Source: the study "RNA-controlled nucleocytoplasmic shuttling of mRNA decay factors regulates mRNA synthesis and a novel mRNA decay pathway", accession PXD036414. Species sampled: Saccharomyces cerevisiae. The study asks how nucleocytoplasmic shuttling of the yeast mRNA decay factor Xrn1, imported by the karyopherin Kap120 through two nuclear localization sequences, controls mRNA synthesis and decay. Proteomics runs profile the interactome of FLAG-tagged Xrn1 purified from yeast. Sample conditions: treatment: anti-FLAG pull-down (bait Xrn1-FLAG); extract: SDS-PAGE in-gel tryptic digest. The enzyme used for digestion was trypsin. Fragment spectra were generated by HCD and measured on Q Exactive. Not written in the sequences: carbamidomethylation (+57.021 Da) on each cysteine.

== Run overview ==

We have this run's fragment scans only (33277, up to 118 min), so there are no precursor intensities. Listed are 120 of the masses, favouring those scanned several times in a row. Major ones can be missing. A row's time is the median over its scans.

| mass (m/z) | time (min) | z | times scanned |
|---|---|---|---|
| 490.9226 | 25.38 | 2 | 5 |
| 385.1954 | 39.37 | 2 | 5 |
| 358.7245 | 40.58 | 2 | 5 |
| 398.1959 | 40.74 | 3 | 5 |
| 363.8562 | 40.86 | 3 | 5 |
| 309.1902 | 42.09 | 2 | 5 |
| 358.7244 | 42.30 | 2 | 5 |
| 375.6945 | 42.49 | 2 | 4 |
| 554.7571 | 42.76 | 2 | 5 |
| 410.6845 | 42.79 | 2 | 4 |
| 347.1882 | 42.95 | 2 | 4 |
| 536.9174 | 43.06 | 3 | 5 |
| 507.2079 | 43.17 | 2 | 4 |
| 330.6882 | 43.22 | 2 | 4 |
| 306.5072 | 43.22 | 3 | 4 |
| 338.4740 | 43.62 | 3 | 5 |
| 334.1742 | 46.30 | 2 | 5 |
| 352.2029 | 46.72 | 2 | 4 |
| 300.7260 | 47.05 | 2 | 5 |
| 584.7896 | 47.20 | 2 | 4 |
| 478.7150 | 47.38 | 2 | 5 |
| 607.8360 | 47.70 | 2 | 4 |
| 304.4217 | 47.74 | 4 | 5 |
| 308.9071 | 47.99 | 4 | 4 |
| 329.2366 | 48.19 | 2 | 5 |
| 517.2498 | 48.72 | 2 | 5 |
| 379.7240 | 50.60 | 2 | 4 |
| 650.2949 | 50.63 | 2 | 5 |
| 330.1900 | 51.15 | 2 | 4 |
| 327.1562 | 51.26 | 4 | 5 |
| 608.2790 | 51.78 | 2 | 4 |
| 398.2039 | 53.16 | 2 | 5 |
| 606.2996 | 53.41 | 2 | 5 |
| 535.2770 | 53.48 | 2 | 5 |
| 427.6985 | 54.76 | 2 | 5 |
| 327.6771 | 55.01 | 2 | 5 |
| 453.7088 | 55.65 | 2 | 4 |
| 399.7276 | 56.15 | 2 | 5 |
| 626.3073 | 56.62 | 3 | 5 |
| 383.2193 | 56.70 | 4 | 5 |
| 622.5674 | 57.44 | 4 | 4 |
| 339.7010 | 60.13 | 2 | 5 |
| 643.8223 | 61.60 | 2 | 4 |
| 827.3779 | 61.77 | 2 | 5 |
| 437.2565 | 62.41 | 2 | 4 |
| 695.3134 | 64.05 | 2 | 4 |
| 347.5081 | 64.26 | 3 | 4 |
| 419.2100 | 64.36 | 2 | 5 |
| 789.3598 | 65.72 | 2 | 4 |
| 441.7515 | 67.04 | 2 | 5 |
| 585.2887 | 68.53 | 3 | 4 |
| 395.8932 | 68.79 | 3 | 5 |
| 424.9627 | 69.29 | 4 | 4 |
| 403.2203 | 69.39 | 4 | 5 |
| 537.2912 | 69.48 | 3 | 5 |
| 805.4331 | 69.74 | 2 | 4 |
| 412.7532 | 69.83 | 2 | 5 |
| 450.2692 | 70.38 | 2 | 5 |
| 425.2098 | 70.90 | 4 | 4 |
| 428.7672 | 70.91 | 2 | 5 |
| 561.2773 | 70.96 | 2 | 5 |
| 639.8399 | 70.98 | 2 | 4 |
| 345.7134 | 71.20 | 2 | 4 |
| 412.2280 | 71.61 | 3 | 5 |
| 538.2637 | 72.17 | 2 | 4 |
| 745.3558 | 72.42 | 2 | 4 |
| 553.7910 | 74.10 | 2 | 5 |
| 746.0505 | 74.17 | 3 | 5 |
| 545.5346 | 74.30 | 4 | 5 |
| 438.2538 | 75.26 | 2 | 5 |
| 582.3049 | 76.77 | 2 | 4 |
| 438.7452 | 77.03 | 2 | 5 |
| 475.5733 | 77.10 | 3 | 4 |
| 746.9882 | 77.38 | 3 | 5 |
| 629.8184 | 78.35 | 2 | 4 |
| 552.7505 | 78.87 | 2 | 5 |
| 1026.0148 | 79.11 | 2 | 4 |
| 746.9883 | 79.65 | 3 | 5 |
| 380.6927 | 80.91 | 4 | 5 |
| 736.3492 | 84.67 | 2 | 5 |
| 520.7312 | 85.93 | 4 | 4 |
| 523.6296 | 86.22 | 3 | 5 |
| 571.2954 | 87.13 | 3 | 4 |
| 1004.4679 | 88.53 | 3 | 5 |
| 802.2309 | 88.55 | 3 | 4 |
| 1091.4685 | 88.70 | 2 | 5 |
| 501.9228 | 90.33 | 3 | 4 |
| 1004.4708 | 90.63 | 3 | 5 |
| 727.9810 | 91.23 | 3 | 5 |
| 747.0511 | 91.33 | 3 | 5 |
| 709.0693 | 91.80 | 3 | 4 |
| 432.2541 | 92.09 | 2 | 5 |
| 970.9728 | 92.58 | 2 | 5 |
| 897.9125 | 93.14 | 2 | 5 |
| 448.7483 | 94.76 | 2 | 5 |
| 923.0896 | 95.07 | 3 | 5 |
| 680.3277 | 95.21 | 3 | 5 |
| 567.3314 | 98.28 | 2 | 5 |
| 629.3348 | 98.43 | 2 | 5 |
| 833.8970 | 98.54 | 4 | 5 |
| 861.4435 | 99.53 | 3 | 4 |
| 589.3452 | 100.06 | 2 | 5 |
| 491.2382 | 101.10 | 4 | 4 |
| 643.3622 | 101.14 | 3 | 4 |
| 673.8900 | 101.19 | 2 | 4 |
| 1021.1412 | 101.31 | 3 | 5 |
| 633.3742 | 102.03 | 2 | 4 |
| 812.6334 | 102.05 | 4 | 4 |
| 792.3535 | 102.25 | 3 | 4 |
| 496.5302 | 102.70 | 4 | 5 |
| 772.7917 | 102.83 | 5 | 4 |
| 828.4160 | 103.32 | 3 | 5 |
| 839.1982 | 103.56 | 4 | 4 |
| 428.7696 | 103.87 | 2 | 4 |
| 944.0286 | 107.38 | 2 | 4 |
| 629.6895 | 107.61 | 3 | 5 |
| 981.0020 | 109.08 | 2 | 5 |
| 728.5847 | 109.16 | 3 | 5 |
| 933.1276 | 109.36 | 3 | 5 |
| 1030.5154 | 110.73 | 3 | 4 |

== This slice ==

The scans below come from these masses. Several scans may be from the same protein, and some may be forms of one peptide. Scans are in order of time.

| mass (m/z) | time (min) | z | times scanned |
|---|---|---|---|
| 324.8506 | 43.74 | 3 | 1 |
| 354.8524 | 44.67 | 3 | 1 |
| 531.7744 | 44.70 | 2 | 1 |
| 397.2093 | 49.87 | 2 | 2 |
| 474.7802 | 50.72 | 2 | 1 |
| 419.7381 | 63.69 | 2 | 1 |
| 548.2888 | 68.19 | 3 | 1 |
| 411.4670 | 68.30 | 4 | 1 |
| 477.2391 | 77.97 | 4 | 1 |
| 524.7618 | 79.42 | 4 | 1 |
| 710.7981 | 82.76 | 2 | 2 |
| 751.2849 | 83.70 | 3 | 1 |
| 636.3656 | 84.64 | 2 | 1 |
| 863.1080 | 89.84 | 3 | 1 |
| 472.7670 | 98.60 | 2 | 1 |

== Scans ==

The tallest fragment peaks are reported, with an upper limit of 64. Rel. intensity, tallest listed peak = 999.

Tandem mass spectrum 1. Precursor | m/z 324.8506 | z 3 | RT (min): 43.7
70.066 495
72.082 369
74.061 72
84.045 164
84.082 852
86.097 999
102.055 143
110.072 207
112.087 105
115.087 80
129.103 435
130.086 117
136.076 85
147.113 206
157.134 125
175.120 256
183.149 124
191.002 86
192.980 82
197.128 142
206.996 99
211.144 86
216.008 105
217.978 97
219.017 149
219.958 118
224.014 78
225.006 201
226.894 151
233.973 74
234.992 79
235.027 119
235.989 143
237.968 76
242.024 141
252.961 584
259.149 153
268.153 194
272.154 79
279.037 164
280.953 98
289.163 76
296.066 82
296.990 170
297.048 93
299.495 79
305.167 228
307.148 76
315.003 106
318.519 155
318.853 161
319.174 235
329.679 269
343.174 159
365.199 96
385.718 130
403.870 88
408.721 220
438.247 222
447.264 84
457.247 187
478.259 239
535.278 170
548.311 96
Best candidate: RREENLR
Probability: 40%
Also possible: none found
Protein: Ribosomal RNA-processing protein 14 (RRP14, P36080) (or a close relative), if the peptide is right
Fragment ions: 86.097 imm L/I; 175.120 y1; 319.174 precursor-NH3³⁺; 408.721 y6²⁺; 84.045 imm E-H2O; 343.174 b5²⁺; 102.055 imm E; 112.087 imm R-NH3

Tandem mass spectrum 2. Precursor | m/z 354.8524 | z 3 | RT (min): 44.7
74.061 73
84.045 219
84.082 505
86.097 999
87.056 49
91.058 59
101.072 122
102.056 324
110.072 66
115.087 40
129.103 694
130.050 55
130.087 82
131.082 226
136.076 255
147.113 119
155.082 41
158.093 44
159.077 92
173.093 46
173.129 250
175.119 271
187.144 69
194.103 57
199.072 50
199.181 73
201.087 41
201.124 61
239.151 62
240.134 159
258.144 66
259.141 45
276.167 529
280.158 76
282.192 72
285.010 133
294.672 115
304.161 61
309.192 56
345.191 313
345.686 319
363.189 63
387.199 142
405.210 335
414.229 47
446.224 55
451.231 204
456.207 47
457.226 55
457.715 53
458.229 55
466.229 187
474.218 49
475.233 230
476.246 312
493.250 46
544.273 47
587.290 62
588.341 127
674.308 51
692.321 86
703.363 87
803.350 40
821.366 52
Best candidate: IKESEAETR
Probability: 99%
Also possible: none found
Protein: Multiple RNA-binding domain-containing protein 1 (MRD1, Q06106)
Fragment ions: 86.097 imm L/I; 276.167 y2; 84.082 imm K-NH3; 405.210 y3; 102.056 imm E; 476.246 y4; 175.119 y1; 475.233 y8²⁺; 84.045 imm E-H2O; 466.229 y8-H2O²⁺; 387.199 y3-H2O; 692.321 y6; 74.061 imm T; 194.103 y3-H2O²⁺; 821.366 y7; 674.308 y6-H2O; 474.218 internal-KESE; 259.141 y2-NH3; 158.093 y1-NH3; 803.350 y7-H2O

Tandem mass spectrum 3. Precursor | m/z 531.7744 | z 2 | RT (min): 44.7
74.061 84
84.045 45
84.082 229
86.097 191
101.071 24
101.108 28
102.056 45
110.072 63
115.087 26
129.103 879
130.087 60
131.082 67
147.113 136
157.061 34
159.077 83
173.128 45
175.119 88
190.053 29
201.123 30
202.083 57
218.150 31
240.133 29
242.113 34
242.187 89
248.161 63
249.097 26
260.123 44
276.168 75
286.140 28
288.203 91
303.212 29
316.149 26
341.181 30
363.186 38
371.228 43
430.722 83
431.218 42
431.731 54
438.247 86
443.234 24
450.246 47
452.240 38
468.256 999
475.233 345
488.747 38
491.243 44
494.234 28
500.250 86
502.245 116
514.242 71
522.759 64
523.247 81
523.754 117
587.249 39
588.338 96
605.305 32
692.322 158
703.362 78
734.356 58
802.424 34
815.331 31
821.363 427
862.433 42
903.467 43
Same neutral mass as scan 2, at another charge and at about the same time. Shared peaks include scan 2's y1, y2, y6, y7 and y8²⁺.
Best candidate: IKESEAETR
Probability: 95%
Also possible: none found
Protein: Multiple RNA-binding domain-containing protein 1 (MRD1, Q06106)
Fragment ions: 821.363 y7; 475.233 y8²⁺; 84.082 imm K-NH3; 86.097 imm L/I; 692.322 y6; 242.187 b2; 175.119 y1; 74.061 imm T; 276.168 y2; 84.045 imm E-H2O; 102.056 imm E; 371.228 b3; 101.108 imm K

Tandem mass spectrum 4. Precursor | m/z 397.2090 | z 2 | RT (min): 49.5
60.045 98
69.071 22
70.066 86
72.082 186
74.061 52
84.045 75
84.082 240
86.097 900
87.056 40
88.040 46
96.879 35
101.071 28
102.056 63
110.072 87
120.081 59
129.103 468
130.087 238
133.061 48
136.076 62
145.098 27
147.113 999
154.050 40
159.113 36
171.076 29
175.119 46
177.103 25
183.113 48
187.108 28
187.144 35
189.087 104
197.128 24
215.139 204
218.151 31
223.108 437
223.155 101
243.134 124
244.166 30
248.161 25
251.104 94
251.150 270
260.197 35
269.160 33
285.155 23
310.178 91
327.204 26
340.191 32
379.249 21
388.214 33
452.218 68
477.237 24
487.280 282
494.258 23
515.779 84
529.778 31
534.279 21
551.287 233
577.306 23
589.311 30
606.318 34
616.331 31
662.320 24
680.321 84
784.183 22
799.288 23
Best candidate: IEVSM[Oxidation]AK
Probability: 85%
Also possible: none found
Protein: Multiple RNA-binding domain-containing protein 1 (MRD1, Q06106)
Fragment ions: 147.113 y1; 86.097 imm L/I; 129.103 y1-H2O; 84.082 imm K-NH3; 130.087 y1-NH3; 551.287 y5; 215.139 a2; 72.082 imm V; 243.134 b2; 60.045 imm S; 84.045 imm E-H2O; 452.218 y4; 102.056 imm E; 159.113 internal-VS-CO; 616.331 y6-CH4SO; 218.151 y2; 187.108 internal-VS; 662.320 y6-H2O

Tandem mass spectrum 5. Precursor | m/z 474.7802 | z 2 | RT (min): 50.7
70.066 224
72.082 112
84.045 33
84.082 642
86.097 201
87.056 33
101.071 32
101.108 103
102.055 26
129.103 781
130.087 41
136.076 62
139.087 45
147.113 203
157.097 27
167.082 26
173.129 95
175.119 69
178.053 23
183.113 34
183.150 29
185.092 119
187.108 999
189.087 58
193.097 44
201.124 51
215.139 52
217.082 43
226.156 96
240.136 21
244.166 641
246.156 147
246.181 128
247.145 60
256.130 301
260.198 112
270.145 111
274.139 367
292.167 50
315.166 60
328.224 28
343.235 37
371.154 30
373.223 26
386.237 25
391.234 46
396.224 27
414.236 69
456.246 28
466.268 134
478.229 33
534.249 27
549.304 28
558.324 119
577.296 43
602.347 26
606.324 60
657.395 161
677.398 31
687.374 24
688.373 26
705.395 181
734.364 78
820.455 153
Best candidate: KYVGSAVPK
Probability: 99%
Also possible: none found
Protein: Ribosomal RNA-processing protein 14 (RRP14, P36080)
Fragment ions: 129.103 y1-H2O; 84.082 imm K-NH3; 244.166 y2; 70.066 imm P; 147.113 y1; 705.395 b7; 657.395 y7; 820.455 y8; 466.268 precursor-NH3²⁺; 558.324 y6; 72.082 imm V; 101.108 a1; 226.156 y2-H2O; 136.076 imm Y; 606.324 b6; 315.166 internal-VGSA; 292.167 b2; 391.234 b3; 130.087 y1-NH3; 343.235 y3; 677.398 a7; 373.223 b3-H2O; 688.373 b7-NH3

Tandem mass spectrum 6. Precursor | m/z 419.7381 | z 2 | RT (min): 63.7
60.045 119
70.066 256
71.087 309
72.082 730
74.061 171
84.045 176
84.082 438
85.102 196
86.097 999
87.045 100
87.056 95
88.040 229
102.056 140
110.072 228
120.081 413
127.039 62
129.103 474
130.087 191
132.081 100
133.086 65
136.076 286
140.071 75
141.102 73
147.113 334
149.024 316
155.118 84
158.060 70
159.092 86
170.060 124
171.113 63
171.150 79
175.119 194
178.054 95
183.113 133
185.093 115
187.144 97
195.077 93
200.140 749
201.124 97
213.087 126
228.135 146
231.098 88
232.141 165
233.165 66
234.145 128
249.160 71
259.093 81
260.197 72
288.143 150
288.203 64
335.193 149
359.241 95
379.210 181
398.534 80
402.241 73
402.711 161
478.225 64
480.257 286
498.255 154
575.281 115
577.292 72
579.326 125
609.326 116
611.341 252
Best candidate: NILYTSK
Probability: 98%
Also possible: none found
Protein: Multiple RNA-binding domain-containing protein 1 (MRD1, Q06106)
Fragment ions: 86.097 imm L/I; 200.140 a2; 129.103 y1-H2O; 84.082 imm K-NH3; 147.113 y1; 136.076 imm Y; 611.341 y5; 130.087 y1-NH3; 74.061 imm T; 498.255 y4; 335.193 y3; 228.135 b2; 234.145 y2; 60.045 imm S; 87.056 a1

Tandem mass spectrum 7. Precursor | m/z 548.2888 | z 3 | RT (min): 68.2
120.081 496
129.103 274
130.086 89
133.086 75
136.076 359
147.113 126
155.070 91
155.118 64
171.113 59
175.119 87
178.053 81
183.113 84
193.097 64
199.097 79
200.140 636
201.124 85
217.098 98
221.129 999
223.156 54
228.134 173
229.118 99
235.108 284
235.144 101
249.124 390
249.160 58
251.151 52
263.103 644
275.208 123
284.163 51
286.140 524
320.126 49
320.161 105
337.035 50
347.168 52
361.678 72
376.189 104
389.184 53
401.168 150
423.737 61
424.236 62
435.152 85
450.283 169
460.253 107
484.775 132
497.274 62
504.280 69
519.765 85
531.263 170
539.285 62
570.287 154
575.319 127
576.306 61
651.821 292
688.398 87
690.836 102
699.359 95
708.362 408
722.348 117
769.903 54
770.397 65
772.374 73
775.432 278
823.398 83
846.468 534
Best candidate: NILYTSKEEDFRK
Probability: 99%
Also possible: none found
Protein: Multiple RNA-binding domain-containing protein 1 (MRD1, Q06106)
Fragment ions: 200.140 a2; 120.081 imm F; 708.362 y11²⁺; 136.076 imm Y; 651.821 y10²⁺; 129.103 y1-H2O; 228.134 b2; 531.263 b9-NH3²⁺; 450.283 y3; 570.287 y9²⁺; 147.113 y1; 699.359 y11-H2O²⁺; 130.086 y1-NH3; 519.765 y8²⁺; 823.398 y6; 504.280 b4

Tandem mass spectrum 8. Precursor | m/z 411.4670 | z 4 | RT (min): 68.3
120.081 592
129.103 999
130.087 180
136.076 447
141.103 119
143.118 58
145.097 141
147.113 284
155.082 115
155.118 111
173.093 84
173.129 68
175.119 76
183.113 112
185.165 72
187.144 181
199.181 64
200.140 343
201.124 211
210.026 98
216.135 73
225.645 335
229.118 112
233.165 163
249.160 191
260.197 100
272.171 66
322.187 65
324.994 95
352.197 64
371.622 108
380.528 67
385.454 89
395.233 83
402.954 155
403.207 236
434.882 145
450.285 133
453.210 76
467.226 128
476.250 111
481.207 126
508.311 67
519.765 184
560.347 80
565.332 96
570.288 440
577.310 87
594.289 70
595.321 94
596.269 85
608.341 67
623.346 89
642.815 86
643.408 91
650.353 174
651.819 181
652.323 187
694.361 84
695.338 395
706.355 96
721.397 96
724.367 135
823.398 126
The same neutral mass as scan 7, at another charge and at about the same time. Recurring here: scan 7's y1, y3, y6, y8²⁺, y9²⁺ and y10²⁺.
Best candidate: NILYTSKEEDFRK
Probability: 99%
Also possible: none found
Protein: Multiple RNA-binding domain-containing protein 1 (MRD1, Q06106)
Fragment ions: 129.103 y1-H2O; 120.081 imm F; 136.076 imm Y; 570.288 y9²⁺; 200.140 a2; 225.645 y3²⁺; 147.113 y1; 652.323 y10²⁺+i; 519.765 y8²⁺; 651.819 y10²⁺; 130.087 y1-NH3; 434.882 y10³⁺; 450.285 y3; 823.398 y6; 476.250 y7²⁺; 642.815 y10-H2O²⁺; 694.361 y5; 380.528 y9³⁺

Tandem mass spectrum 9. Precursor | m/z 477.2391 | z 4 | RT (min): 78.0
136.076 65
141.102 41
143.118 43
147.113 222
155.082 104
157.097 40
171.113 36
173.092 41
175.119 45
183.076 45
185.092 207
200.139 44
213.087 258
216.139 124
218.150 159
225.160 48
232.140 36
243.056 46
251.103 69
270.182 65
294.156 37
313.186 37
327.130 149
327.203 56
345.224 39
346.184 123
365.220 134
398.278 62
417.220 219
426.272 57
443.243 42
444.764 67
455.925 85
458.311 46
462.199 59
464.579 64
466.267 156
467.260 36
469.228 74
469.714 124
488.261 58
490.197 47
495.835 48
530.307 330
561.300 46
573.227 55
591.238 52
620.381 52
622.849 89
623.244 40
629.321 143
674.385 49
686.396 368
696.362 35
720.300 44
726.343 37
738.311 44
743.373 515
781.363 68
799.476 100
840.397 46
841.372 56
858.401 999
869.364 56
Best candidate: EAENAM[Oxidation]DQLHGVHLLGR
Probability: 90%
Also possible: none found
Protein: Multiple RNA-binding domain-containing protein 1 (MRD1, Q06106)
Fragment ions: 622.849 y11²⁺; 781.363 b14²⁺; 444.764 y8²⁺; 464.579 y12³⁺; 488.261 y13³⁺; 458.311 y4; 183.076 b2-H2O; 175.119 y1; 173.092 a2; 345.224 y3; 232.140 y2; 696.362 y12²⁺

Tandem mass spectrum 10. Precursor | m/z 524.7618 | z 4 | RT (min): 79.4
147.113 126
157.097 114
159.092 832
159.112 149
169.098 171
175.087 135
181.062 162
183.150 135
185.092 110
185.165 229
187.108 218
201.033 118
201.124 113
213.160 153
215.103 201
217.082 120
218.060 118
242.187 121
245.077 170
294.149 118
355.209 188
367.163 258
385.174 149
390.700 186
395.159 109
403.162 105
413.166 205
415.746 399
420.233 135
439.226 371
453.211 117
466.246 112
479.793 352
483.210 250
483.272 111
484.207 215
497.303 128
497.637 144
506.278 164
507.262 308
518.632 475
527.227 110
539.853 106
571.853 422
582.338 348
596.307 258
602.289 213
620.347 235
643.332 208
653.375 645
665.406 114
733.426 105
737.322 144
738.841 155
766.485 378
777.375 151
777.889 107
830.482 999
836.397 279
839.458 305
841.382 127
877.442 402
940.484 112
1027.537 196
Best candidate: VDEAKPNWESTWAVQHAK
Probability: 99%
Also possible: none found
Protein: 60S ribosome subunit biogenesis protein NOP8 (NOP8, Q08287)
Fragment ions: 159.092 imm W; 653.375 y6; 582.338 y5; 839.458 y7; 187.108 a2; 215.103 b2; 1027.537 y9; 355.209 y3; 777.375 y13²⁺; 420.233 y7²⁺; 147.113 y1; 201.124 y2-NH3; 466.246 y4-NH3; 483.272 y4; 527.227 internal-PNWE; 403.162 internal-WES

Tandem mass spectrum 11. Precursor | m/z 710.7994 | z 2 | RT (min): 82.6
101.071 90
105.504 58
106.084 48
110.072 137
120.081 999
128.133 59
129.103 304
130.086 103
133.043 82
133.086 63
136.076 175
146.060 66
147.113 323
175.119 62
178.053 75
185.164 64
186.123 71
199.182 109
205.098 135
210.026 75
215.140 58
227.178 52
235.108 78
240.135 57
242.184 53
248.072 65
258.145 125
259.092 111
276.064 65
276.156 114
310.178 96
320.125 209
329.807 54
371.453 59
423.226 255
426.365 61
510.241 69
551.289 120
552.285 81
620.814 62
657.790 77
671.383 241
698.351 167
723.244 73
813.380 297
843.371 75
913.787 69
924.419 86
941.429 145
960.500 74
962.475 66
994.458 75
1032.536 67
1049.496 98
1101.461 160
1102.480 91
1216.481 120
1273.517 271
Best candidate: FGDCQDFQFEK
Probability: 99%
Also possible: none found
Protein: 60S ribosome subunit biogenesis protein NOP8 (NOP8, Q08287)
Fragment ions: 120.081 imm F; 147.113 y1; 129.103 y1-H2O; 813.380 y6; 1273.517 y10; 423.226 y3; 320.125 b3; 698.351 y5; 1101.461 y8; 941.429 y7; 205.098 b2; 258.145 y2-H2O; 1216.481 y9; 551.289 y4; 276.156 y2; 130.086 y1-NH3; 101.071 imm Q; 924.419 y7-NH3; 133.043 imm C(cam); 723.244 b6; 248.072 internal-DC-CO; 276.064 internal-DC

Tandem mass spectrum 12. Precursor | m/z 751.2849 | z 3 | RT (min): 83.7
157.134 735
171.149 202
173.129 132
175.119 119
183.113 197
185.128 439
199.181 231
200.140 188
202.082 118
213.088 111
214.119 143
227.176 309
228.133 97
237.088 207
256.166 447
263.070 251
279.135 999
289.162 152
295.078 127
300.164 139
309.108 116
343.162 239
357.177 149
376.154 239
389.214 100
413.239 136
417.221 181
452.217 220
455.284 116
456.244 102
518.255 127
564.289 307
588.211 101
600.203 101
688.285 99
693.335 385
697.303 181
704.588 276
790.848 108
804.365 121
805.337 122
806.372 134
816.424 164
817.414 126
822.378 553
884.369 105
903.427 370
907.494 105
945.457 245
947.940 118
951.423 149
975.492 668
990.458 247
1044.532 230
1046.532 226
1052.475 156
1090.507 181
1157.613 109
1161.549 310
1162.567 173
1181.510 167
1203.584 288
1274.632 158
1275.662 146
Best candidate: unassigned
Some peaks fit a peptide that may have been co-isolated: VNELVENALEQNK (2+), giving 214.119 b2; 343.162 b3; 389.214 y3; 456.244 b4; 518.255 y4; 816.424 y7; 1044.532 y9; 1157.613 y10

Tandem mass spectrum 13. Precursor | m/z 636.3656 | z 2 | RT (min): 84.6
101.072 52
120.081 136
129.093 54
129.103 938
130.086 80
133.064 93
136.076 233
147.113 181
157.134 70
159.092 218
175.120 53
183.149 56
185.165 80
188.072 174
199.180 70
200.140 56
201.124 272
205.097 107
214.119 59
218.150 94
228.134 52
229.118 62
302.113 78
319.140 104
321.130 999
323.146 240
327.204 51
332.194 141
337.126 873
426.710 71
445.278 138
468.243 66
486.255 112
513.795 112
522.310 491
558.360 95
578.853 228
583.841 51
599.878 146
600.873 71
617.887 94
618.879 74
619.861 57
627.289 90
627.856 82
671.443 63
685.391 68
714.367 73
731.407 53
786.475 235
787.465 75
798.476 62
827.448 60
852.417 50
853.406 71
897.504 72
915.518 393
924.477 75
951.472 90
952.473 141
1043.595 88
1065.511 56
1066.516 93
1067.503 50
Best candidate: DLKEDIILNAK
Probability: 99%
Also possible: none found
Protein: 60S ribosome subunit biogenesis protein NOP8 (NOP8, Q08287)
Fragment ions: 129.103 y1-H2O; 522.310 y9²⁺; 915.518 y8; 201.124 a2; 786.475 y7; 578.853 y10²⁺; 147.113 y1; 332.194 y3; 445.278 y4; 486.255 b4; 513.795 y9-NH3²⁺; 558.360 y5; 218.150 y2; 1043.595 y9; 627.856 precursor-NH3²⁺; 130.086 y1-NH3; 714.367 b6; 897.504 y8-H2O; 468.243 b4-H2O; 671.443 y6; 229.118 b2; 827.448 b7; 200.140 y2-H2O

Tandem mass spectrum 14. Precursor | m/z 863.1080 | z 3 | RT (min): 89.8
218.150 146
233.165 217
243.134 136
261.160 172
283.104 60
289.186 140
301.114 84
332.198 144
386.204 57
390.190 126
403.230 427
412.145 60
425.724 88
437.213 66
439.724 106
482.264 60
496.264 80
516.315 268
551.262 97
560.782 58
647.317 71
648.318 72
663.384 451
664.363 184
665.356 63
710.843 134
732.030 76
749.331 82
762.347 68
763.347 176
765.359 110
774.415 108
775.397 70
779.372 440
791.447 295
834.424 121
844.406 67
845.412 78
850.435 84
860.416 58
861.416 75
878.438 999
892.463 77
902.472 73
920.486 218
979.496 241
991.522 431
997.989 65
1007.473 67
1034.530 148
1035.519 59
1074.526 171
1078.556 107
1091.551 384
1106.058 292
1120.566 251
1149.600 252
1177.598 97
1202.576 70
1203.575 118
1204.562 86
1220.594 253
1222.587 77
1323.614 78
Best candidate: unknown

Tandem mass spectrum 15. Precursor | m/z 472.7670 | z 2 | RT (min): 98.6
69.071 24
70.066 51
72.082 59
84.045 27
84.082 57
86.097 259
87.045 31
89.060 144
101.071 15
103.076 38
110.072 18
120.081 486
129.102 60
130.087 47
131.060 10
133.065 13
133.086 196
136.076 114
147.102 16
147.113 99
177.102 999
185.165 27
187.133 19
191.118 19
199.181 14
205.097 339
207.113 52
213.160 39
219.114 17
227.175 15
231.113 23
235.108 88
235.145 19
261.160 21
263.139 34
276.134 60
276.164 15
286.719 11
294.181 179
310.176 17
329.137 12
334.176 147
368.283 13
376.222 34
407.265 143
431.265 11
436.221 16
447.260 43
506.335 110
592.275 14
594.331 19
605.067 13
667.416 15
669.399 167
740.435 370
Best candidate: GFAYVLFK
Probability: 99%
Also possible: none found
Protein: Multiple RNA-binding domain-containing protein 1 (MRD1, Q06106)
Fragment ions: 177.102 a2; 120.081 imm F; 740.435 y6; 205.097 b2; 86.097 imm L/I; 294.181 y2; 669.399 y5; 334.176 internal-AYV; 407.265 y3; 136.076 imm Y; 506.335 y4; 147.113 y1; 235.108 internal-AY; 129.102 y1-H2O; 276.134 b3; 72.082 imm V; 84.082 imm K-NH3; 207.113 internal-AY-CO; 130.087 y1-NH3; 447.260 internal-AYVL; 213.160 internal-VL; 376.222 internal-YVL; 263.139 internal-YV; 185.165 internal-VL-CO; 261.160 internal-LF; 191.118 internal-FA-CO; 235.145 internal-YV-CO; 219.114 internal-FA

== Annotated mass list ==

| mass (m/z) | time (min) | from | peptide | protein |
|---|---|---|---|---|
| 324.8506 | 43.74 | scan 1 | RREENLR (only a guess) | RRP14 (or a close relative), if the peptide is right |
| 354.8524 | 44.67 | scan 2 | IKESEAETR | MRD1 |
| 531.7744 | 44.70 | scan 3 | IKESEAETR | MRD1 |
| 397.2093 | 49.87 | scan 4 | IEVSM[Oxidation]AK | MRD1 |
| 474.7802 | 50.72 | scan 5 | KYVGSAVPK | RRP14 |
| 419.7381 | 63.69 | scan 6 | NILYTSK | MRD1 |
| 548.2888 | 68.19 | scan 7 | NILYTSKEEDFRK | MRD1 |
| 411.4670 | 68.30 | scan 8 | NILYTSKEEDFRK | MRD1 |
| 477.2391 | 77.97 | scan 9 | EAENAM[Oxidation]DQLHGVHLLGR | MRD1 |
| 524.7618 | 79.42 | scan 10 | VDEAKPNWESTWAVQHAK | NOP8 |
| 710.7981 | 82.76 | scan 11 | FGDCQDFQFEK | NOP8 |
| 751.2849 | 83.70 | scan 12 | unlabelled | - |
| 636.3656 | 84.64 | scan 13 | DLKEDIILNAK | NOP8 |
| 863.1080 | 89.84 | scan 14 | unlabelled | - |
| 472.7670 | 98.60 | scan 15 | GFAYVLFK | MRD1 |

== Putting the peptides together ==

- Scans 2, 3, 4, 6, 7, 8, 9 and 15: 6 peptides of Multiple RNA-binding domain-containing protein 1 (MRD1, Q06106). These scans cover residues 87-93, 294-302, 351-363, 387-394 and 815-831 of its 887 residues.
- Scans 10, 11 and 13: 3 peptides of 60S ribosome subunit biogenesis protein NOP8 (NOP8, Q08287). These scans cover residues 32-42 and 78-106 of its 484 residues.